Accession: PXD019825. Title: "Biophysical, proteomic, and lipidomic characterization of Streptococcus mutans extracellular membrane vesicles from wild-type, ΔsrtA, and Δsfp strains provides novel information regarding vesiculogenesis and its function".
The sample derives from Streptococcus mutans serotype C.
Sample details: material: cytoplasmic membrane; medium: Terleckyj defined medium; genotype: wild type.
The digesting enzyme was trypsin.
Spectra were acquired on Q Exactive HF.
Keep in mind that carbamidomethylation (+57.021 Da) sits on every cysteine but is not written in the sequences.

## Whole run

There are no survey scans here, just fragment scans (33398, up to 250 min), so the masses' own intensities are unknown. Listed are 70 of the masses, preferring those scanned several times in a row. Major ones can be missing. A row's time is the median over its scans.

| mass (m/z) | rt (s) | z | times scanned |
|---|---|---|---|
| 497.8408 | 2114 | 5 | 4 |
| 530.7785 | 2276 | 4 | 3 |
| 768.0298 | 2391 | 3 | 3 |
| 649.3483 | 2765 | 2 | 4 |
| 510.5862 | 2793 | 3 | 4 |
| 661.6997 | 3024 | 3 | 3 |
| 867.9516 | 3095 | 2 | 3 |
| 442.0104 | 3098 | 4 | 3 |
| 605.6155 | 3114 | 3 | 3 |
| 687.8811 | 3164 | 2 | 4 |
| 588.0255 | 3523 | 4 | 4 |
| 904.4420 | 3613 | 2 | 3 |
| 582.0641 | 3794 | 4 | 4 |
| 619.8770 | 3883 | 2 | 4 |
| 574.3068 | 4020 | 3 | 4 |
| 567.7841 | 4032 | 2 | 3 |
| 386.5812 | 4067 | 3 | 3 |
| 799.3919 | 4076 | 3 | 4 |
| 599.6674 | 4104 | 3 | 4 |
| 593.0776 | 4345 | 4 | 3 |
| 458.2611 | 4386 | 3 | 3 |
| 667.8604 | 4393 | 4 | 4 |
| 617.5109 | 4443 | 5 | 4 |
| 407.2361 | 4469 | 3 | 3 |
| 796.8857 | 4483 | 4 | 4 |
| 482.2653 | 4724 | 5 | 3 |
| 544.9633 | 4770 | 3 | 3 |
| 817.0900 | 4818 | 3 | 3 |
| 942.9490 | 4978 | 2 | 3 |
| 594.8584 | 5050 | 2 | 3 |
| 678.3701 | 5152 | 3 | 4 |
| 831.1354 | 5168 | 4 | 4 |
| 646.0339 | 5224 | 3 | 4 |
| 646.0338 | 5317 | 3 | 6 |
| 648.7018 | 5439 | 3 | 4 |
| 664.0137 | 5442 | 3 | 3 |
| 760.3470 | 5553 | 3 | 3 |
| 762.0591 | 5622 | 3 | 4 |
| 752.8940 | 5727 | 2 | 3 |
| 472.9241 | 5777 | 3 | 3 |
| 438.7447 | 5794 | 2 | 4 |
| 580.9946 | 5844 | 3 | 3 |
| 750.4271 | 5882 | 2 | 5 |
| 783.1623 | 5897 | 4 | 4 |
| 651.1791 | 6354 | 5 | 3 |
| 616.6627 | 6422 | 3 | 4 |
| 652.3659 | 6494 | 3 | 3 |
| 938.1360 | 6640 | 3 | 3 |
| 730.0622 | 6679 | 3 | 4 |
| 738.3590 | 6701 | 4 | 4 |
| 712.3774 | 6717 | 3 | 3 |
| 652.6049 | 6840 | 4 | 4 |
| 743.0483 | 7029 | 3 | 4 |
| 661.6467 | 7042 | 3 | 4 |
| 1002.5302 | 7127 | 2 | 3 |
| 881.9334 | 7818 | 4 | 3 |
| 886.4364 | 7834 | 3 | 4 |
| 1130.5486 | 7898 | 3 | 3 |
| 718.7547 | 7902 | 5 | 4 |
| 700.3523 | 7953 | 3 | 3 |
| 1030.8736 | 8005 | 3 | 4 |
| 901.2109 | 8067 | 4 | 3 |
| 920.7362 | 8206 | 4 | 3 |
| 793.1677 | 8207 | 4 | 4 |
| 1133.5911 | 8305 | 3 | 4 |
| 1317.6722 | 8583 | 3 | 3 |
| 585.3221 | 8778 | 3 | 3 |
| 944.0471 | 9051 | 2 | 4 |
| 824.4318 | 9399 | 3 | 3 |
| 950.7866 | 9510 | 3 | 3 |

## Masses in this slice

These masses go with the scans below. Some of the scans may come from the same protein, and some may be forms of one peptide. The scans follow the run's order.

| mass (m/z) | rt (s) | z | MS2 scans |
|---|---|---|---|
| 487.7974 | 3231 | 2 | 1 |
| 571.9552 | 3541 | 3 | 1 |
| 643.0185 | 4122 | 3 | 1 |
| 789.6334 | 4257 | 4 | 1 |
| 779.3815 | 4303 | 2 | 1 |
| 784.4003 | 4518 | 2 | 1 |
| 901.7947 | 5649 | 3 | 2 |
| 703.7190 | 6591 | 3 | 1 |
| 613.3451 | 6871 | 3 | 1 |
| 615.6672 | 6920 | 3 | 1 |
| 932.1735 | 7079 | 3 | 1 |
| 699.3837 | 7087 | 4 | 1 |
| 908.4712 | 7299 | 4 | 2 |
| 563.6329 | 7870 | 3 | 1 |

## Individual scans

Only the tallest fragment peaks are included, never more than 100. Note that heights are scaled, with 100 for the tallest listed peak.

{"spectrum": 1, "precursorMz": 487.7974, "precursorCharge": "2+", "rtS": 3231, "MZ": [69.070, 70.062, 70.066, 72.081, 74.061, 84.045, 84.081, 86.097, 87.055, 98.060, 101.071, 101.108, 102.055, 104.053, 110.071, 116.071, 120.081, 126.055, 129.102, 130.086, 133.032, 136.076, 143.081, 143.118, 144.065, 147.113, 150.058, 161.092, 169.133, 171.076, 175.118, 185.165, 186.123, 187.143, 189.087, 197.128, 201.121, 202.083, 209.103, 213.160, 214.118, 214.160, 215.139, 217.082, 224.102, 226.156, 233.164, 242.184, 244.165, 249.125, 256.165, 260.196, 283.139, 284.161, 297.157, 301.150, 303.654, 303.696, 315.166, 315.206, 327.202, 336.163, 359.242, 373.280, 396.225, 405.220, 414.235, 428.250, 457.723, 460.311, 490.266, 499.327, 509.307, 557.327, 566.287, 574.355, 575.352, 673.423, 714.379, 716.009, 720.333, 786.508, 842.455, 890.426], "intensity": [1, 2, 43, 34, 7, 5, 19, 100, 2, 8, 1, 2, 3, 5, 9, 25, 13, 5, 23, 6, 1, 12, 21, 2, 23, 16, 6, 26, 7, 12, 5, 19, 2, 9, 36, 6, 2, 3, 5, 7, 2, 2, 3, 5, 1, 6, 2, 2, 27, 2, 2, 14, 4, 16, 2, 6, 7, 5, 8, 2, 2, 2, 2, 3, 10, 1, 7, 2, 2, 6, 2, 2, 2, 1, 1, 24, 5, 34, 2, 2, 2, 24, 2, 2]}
Possible sequences:
  STLVNSILK [confident, 99%]
Assignments:
ion	m/z
imm(V)	72.081
imm(T)	74.061
imm(K-NH3)	84.081
imm(L/I)	86.097
imm(N)	87.055
imm(K)	101.108
y1-H2O	129.102
y1-NH3	130.086
y1	147.113
a2	161.092
b2-H2O	171.076
LV-CO internal	185.165
VN-CO internal	186.123
TL-CO internal	187.143
b2	189.087
TL-H2O internal	197.128
SI internal	201.121
NS internal	202.083
LV internal	213.160
VN internal	214.118
TL internal	215.139
y2-H2O	242.184
y2	260.196
VNS-H2O internal	283.139
b3-H2O	284.161
NSI-H2O internal	297.157
VNS internal	301.150
NSI internal	315.166
LVN internal	327.202
y3	373.280
LVNS internal	414.235
TLVN internal	428.250
y4	460.311
y5-NH3	557.327
y5	574.355
y6	673.423
y7	786.508

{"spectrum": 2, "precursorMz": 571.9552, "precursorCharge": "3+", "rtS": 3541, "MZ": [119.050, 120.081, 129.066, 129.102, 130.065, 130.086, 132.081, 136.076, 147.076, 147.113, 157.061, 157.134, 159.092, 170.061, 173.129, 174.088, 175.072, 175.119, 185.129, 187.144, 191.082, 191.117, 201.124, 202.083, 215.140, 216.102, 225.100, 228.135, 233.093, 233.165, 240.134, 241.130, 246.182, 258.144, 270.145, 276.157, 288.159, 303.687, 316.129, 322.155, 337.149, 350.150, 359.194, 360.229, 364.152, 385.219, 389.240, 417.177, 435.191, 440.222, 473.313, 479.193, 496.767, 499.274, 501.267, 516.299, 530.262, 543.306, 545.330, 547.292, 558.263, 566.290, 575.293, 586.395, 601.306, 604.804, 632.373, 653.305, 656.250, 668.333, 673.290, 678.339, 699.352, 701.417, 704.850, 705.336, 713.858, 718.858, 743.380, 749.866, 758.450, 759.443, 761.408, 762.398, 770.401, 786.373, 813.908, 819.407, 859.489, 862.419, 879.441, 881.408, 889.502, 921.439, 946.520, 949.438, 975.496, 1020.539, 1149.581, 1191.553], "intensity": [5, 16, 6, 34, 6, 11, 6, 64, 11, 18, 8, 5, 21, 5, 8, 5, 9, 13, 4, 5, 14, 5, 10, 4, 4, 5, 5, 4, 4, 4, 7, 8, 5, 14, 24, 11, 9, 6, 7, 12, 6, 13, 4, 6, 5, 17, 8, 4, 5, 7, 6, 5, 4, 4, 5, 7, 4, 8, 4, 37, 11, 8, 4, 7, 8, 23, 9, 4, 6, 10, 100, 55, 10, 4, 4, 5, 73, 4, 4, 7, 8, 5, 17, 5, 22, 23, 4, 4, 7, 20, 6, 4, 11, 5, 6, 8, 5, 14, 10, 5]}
Possible sequences:
  SSLAFDTIYAEGQRR [confident, 99%]
Assignments:
ion	m/z
imm(F)	120.081
imm(Y)	136.076
a2	147.076
b2-H2O	157.061
LA-CO internal	157.134
SL-CO internal	173.129
b2	175.072
y1	175.119
LA internal	185.129
TI-CO internal	187.144
SL internal	201.124
TI internal	215.140
b3-H2O	270.145
b3	288.159
b4	359.194
FDT internal	364.152
AFDT internal	435.191
y7²⁺	440.222
y8²⁺	496.767
y4-NH3	499.274
y4	516.299
y9²⁺	547.292
y10²⁺	604.804
y11²⁺	678.339
y6-NH3	699.352
y12-H2O²⁺	704.850
y12-NH3²⁺	705.336
y12²⁺	713.858
y13²⁺	770.401
y14²⁺	813.908
y7-NH3	862.419
y7	879.441
y8-NH3	975.496
Likely also present: TREGNDLYWEMKESGVIEK (4+, m/z 571.78): y1 147.113, y2 276.157, y3 389.240, y5 545.330, b5 558.263, b6 673.290, y7 761.408, b7 786.373, y8 889.502, b8 949.438, y9 1020.539, y10 1149.581

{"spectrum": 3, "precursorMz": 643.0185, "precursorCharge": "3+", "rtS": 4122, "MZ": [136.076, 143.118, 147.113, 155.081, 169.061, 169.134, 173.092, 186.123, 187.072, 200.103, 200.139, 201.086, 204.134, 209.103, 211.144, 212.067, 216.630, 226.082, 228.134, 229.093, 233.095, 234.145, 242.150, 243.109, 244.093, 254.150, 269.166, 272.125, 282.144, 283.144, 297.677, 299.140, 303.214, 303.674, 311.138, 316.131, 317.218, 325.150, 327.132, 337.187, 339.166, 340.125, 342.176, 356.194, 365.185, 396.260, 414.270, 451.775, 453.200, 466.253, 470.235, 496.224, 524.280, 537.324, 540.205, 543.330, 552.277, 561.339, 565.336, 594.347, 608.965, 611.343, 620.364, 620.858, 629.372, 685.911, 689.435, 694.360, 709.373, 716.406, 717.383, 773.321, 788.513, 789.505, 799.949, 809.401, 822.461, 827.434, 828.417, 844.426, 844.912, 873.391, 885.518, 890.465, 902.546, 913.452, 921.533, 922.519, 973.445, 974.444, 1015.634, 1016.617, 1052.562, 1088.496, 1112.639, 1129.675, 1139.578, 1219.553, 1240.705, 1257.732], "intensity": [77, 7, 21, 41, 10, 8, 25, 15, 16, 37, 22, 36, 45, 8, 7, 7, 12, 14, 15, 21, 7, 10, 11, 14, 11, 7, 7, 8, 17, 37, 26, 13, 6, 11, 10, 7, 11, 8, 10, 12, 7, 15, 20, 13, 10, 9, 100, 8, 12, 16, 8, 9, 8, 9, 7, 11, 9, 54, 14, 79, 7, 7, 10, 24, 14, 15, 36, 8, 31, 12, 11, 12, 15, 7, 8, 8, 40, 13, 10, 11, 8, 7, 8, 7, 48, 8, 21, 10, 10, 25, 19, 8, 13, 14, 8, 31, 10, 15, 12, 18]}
Possible sequences:
  GAAENNLQNINVKFPLGK [confident, 99%]
Assignments:
ion	m/z
y1	147.113
y2-H2O	186.123
b3	200.103
y2	204.134
AAE internal	272.125
b4-H2O	311.138
y3	317.218
NNL internal	342.176
NLQ internal	356.194
y4-H2O	396.260
y4	414.270
y8²⁺	451.775
NNLQ internal	470.235
b6-NH3	540.205
y5	561.339
y10²⁺	565.336
y11-NH3²⁺	620.858
y11²⁺	629.372
y12²⁺	685.911
y6	689.435
y14²⁺	799.949
y8-NH3	885.518
y8	902.546
y9	1015.634
y10-NH3	1112.639
y10	1129.675
y11-NH3	1240.705
y11	1257.732
Likely also present: EGLMTTIHAYTGDQMVLDGPHRK (4+, m/z 643.32): b2 187.072, y2 303.214, y4 537.324, y5 594.347, y6 709.373, y7 822.461, y8 921.533, y9 1052.562

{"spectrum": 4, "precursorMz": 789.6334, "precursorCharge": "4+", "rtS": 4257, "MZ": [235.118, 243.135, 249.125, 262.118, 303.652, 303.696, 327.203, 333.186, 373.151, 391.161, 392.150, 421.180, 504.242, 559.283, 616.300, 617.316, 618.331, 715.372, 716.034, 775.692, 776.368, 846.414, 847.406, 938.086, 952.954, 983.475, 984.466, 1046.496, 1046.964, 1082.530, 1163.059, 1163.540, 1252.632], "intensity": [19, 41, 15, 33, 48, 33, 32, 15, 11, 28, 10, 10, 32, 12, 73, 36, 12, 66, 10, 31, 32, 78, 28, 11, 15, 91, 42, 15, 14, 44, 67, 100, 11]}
Possible sequences:
  NVIEFNIPHADHGSENQGIVHMVGPETGR picked at isotope +1 [fairly confident, 85%]
Assignments:
ion	m/z
PH internal	235.118
IE internal	243.135
FN internal	262.118
b3	327.203
y3	333.186
EFN-H2O internal	373.151
EFN internal	391.161
PHAD internal	421.180
IEFN internal	504.242
y5	559.283
y6	616.300
y7	715.372
y22³⁺	775.692
y8	846.414
y16-NH3²⁺	847.406
y18²⁺	952.954
y9	983.475
y10	1082.530
y22²⁺	1163.059
y12	1252.632

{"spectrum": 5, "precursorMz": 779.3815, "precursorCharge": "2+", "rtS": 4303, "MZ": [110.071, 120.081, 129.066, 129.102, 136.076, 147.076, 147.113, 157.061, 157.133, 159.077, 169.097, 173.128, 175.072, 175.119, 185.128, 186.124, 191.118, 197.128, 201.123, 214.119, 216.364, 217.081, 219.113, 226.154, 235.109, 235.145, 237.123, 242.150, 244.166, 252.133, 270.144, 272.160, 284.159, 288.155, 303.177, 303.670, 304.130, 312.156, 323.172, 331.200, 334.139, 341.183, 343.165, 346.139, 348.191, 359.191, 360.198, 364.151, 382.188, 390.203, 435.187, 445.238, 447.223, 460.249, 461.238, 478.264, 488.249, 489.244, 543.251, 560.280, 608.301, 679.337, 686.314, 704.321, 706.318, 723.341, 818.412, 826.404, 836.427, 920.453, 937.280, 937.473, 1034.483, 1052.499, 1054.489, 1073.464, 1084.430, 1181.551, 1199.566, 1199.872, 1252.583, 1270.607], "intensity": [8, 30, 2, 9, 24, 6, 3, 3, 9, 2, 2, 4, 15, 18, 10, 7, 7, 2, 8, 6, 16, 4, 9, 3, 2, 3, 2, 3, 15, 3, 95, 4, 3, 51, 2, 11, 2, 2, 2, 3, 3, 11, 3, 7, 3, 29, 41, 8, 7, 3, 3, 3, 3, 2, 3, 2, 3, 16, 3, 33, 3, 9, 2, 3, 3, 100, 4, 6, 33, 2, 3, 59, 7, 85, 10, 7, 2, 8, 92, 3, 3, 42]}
Relative to scan 2, the neutral mass is about 156.10 Da lighter. The peaks in common include scan 2's b2, b3, b4 and y1. Shifted by that mass: that scan's y4 to 360.198 (y3 here), y7 to 723.341 (y6 here).
Possible sequences:
  SSLAFDTIYAEGQR [confident, 99%]
Assignments:
ion	m/z
imm(F)	120.081
imm(Y)	136.076
a2	147.076
b2-H2O	157.061
LA-CO internal	157.133
SL-CO internal	173.128
b2	175.072
y1	175.119
LA internal	185.128
AF-CO internal	191.118
SL internal	201.123
DT internal	217.081
AF internal	219.113
YA internal	235.109
b3-H2O	270.144
SLA internal	272.160
b3	288.155
y2	303.177
a4	331.200
AFD internal	334.139
b4-H2O	341.183
FDT-H2O internal	346.139
IYA internal	348.191
b4	359.191
y3	360.198
FDT internal	364.151
AFDT internal	435.187
LAFD internal	447.223
b5-H2O	488.249
y4	489.244
y5-NH3	543.251
y5	560.280
b7-H2O	704.321
y6-NH3	706.318
y6	723.341
y7-H2O	818.412
y7	836.427
y8-NH3	920.453
y8	937.473
y9-H2O	1034.483
y9	1052.499
y10-H2O	1181.551
y10	1199.566
y11-H2O	1252.583
y11	1270.607

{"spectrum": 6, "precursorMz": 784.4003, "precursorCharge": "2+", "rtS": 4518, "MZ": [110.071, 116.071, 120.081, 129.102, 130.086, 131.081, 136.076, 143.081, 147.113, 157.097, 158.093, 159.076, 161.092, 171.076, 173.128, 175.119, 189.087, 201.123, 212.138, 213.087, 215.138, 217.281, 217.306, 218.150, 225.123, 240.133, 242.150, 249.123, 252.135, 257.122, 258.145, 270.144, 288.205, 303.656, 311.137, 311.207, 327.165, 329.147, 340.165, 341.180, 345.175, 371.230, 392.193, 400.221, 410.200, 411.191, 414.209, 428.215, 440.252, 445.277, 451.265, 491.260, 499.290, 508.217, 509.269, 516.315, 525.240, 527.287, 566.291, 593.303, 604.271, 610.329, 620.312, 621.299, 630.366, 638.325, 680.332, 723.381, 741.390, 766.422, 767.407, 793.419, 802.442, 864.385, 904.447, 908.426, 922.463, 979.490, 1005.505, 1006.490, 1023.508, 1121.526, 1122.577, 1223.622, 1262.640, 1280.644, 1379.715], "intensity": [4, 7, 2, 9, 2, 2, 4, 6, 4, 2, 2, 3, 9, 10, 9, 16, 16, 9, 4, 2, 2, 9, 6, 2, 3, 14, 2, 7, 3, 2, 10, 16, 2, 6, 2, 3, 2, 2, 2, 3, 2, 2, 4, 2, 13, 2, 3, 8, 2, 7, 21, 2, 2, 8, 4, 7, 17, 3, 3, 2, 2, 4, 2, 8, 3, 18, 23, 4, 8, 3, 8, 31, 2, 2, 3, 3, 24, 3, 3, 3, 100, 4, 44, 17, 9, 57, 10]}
Possible sequences:
  STVGTVTEINDYLR [confident, 99%]
Assignments:
ion	m/z
VG-CO internal	129.102
GT-CO internal	131.081
imm(Y)	136.076
VG internal	157.097
y1-NH3	158.093
GT internal	159.076
a2	161.092
b2-H2O	171.076
TV-CO internal	173.128
y1	175.119
b2	189.087
TV internal	201.123
TVG-H2O internal	240.133
TVG internal	258.145
b3-H2O	270.144
y2	288.205
b4-H2O	327.165
b4	345.175
b5-H2O	428.215
y3	451.265
y4	566.291
y5	680.332
y6	793.419
y7-H2O	904.447
y7	922.463
y8-H2O	1005.505
y8-NH3	1006.490
y8	1023.508
y9	1122.577
y10	1223.622
y11-H2O	1262.640
y11	1280.644
y12	1379.715

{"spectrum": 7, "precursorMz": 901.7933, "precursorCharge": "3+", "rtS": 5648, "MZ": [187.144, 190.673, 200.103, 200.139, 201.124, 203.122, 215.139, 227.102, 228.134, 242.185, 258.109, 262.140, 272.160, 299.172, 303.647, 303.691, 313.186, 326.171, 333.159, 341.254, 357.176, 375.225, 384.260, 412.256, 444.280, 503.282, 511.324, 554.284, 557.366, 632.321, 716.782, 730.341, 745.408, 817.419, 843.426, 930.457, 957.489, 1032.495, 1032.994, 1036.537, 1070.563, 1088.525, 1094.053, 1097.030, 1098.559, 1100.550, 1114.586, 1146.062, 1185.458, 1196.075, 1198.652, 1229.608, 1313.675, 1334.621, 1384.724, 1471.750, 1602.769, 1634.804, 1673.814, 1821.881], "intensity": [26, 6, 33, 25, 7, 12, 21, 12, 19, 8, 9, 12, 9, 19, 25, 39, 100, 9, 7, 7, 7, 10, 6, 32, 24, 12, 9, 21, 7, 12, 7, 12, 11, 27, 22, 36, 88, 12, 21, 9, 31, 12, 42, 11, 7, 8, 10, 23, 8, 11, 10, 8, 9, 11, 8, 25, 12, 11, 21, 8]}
Possible sequences:
  LAQVVQENFAMSADKLPDIEQIDK picked at isotope +1 [fairly confident, 85%]
Assignments:
ion	m/z
AQ internal	200.103
QV-CO internal	200.139
QV internal	228.134
KL internal	242.185
QE internal	258.109
y2	262.140
AQV internal	299.172
b3	313.186
LPD internal	326.171
VQE internal	357.176
y3	375.225
a4	384.260
b4	412.256
y4	503.282
b5	511.324
y5	632.321
y6	745.408
y7-NH3	843.426
y8	957.489
y18²⁺	1032.495
y18²⁺ iso1	1032.994
y9	1070.563
b20²⁺	1100.550
y20²⁺	1146.062
y10	1198.652
y11	1313.675
y12	1384.724
y13	1471.750
y15	1673.814

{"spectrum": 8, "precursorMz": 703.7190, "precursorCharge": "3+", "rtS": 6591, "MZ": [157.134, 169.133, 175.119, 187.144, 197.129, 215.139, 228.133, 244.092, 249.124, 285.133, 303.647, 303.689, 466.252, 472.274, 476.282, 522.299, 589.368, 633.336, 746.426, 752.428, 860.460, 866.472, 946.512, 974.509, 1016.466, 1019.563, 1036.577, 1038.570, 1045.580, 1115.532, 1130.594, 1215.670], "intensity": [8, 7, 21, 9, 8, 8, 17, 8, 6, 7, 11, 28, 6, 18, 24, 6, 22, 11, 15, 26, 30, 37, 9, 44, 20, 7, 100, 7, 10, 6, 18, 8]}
Possible sequences:
  DRLTFLNNVGLNYLTLSR [confident, 99%]
Assignments:
ion	m/z
y1	175.119
LT-CO internal	187.144
LT-H2O internal	197.129
LT internal	215.139
LN internal	228.133
TF internal	249.124
y4	476.282
y5	589.368
b5	633.336
b6	746.426
y6	752.428
b7	860.460
y7	866.472
a8	946.512
b8	974.509
y9	1036.577
b10	1130.594

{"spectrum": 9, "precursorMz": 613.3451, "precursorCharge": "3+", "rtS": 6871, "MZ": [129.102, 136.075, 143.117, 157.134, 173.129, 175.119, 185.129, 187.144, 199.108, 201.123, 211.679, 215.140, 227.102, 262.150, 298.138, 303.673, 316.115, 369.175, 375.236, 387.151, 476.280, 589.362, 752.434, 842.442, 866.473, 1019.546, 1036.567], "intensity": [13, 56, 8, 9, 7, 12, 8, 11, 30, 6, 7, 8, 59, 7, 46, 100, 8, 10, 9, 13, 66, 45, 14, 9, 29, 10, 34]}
Against scan 8, the neutral mass is about 271.12 Da lighter. The peaks in common include that scan's y1, y4, y5, y6, y7 and y9.
Possible sequences:
  LTFLNNVGLNYLTLSR [confident, 99%]
Assignments:
ion	m/z
imm(Y)	136.075
LS-CO internal	173.129
y1	175.119
a2	187.144
LS internal	201.123
b2	215.140
y2	262.150
y3	375.236
y4	476.280
y5	589.362
y6	752.434
b8-NH3	842.442
y7	866.473
y9-NH3	1019.546
y9	1036.567

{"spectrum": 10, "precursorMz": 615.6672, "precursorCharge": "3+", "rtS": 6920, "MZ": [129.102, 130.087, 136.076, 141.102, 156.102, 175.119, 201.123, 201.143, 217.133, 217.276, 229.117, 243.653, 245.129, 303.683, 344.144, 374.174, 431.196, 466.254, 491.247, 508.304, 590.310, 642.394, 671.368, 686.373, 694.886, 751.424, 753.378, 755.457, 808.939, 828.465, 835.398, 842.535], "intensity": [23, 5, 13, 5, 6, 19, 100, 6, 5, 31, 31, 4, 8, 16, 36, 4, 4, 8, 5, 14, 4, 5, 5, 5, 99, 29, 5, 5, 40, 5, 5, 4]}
Possible sequences:
  DIDIPFEGIISNISRR [fairly confident, 90%]
Assignments:
ion	m/z
y1	175.119
a2	201.123
PF-CO internal	217.133
b2	229.117
PF internal	245.129
b3	344.144
y9²⁺	508.304
y12-NH3²⁺	686.373
y12²⁺	694.886
y13²⁺	751.424
y14²⁺	808.939
y7-NH3	828.465

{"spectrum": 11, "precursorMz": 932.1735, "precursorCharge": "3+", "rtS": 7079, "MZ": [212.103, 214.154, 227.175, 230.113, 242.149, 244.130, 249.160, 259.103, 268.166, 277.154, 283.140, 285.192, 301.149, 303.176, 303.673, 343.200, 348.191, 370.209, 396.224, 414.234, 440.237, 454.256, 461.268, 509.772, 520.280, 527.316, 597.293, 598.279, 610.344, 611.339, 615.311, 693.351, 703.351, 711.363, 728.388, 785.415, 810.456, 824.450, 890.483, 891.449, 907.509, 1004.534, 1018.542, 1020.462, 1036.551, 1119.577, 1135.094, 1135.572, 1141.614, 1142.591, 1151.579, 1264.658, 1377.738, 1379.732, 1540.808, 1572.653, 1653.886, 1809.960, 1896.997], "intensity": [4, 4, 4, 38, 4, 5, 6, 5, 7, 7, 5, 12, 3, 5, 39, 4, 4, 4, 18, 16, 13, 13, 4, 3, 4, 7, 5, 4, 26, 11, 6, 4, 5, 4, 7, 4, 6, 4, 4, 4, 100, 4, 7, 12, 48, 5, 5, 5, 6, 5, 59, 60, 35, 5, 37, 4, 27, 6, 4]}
Possible sequences:
  LATQIGSNLSGVLYILDEPSIGLHQR [confident, 99%]
Assignments:
ion	m/z
TQ-H2O internal	212.103
QI-CO internal	214.154
IL internal	227.175
TQ internal	230.113
QI internal	242.149
SGV internal	244.130
LY-CO internal	249.160
GSN internal	259.103
b3-H2O	268.166
LY internal	277.154
ATQ-H2O internal	283.140
ATQ internal	301.149
y2	303.176
b4-H2O	396.224
b4	414.234
y3	440.237
y8²⁺	454.256
y9-H2O²⁺	509.772
b5	527.316
y5	610.344
b8	785.415
y7	810.456
y8-NH3	890.483
y8	907.509
y9-H2O	1018.542
y9	1036.551
b12	1141.614
y10	1151.579
y11	1264.658
y12	1377.738
y13	1540.808
y14	1653.886
y16	1809.960
y17	1896.997

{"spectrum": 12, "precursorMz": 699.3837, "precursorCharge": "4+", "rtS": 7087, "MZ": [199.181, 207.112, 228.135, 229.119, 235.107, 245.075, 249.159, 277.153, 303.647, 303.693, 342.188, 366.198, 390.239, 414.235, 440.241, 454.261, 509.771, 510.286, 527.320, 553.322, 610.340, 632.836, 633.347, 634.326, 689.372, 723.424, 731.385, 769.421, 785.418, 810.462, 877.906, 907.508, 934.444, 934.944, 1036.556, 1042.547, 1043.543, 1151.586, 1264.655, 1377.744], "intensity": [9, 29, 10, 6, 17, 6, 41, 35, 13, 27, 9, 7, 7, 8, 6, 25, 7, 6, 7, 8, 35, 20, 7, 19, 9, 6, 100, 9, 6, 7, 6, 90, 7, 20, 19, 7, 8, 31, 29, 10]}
The same neutral mass as scan 11, in a different charge state and at about the same time. Shared peaks include scan 11's y5, y7, y8, y8²⁺, y9, y10, y11 and y12.
Possible sequences:
  LATQIGSNLSGVLYILDEPSIGLHQR [confident, 99%]
Assignments:
ion	m/z
NL internal	228.135
LD internal	229.119
DE internal	245.075
LY-CO internal	249.159
LY internal	277.153
LYI internal	390.239
b4	414.235
y3	440.241
y8²⁺	454.261
y9-H2O²⁺	509.771
b5-NH3	510.286
b5	527.320
y4	553.322
y5	610.340
y11²⁺	632.836
y12²⁺	689.372
y6	723.424
b8	785.418
y7	810.462
y8	907.508
y9	1036.556
b11	1042.547
b11 iso1	1043.543
y10	1151.586
y11	1264.655
y12	1377.744

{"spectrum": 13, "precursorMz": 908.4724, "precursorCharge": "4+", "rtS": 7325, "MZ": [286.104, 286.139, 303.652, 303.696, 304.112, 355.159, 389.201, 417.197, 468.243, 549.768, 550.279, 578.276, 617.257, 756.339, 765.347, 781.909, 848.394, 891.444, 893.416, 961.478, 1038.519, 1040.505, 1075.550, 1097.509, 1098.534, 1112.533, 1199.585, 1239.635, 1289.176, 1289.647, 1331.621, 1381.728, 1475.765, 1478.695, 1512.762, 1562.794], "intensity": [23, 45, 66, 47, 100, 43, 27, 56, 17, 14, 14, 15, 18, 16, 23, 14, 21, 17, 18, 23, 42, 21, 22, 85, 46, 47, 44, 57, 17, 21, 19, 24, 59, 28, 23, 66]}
Possible sequences:
  VGGKEGLN[Deamidated]IGQVSELSIADHLSLLTHLELSENEK [doubtful, 35%]
  VGGKEGLNIGQVSELSIADHLSLLTHLELSENEK picked at isotope +1 [doubtful, 15%]
  VGGKEGLNIGQ[Deamidated]VSELSIADHLSLLTHLELSENEK [doubtful, 10%]
Assignments, assuming the first:
ion	m/z
GLN[Deamidated] internal	286.139
SELS internal	417.197
y9²⁺	549.768
y7	848.394
y8	961.478
y9	1098.534
y10	1199.585
y22²⁺	1239.635
y23²⁺	1289.176
y13	1512.762

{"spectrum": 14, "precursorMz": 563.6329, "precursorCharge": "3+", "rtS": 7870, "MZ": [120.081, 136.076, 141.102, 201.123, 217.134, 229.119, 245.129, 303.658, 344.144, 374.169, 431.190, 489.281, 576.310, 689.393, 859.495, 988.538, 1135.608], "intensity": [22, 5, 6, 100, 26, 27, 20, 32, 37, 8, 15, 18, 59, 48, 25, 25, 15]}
Possible sequences:
  DIDIPFEGIISNISR [confident, 99%]
Assignments:
ion	m/z
imm(F)	120.081
a2	201.123
b2	229.119
y2-NH3	245.129
b3	344.144
PFE internal	374.169
PFEG internal	431.190
y4	489.281
y5	576.310
y6	689.393
y8	859.495
y9	988.538
y10	1135.608

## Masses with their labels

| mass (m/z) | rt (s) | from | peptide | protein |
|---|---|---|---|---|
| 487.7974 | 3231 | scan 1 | STLVNSILK | uvrA |
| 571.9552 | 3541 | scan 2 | SSLAFDTIYAEGQRR | uvrA |
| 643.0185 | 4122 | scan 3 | GAAENNLQNINVKFPLGK | uvrA |
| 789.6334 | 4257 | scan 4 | NVIEFNIPHADHGSENQGIVHMVGPETGR picked at isotope +1 | leuC |
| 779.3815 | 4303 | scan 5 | SSLAFDTIYAEGQR | uvrA |
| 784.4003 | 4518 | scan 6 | STVGTVTEINDYLR | uvrA |
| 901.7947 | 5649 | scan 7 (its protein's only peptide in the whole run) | LAQVVQENFAMSADKLPDIEQIDK picked at isotope +1 | Signal peptidase II (A0AAX1K2R2) (rests on one peptide) |
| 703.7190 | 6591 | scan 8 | DRLTFLNNVGLNYLTLSR | uvrA |
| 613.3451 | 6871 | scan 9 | LTFLNNVGLNYLTLSR | uvrA |
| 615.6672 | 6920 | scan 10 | DIDIPFEGIISNISRR | uvrA |
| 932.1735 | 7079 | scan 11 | LATQIGSNLSGVLYILDEPSIGLHQR | uvrA |
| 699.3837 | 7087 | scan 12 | LATQIGSNLSGVLYILDEPSIGLHQR | uvrA |
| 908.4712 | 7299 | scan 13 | VGGKEGLN[Deamidated]IGQVSELSIADHLSLLTHLELSENEK (only a guess) | uvrA, if the peptide is right |
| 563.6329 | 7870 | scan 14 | DIDIPFEGIISNISR | uvrA |

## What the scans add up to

- Scans 1, 2, 3, 5, 6, 8, 9, 10, 11, 12 and 14: 10 peptides of UvrABC system protein A (uvrA, P72481). These scans cover residues 39-53, 97-110, 368-383, 467-484, 499-524, 618-635 and 648-656 of its 943 residues. Scan 13 may belong here too.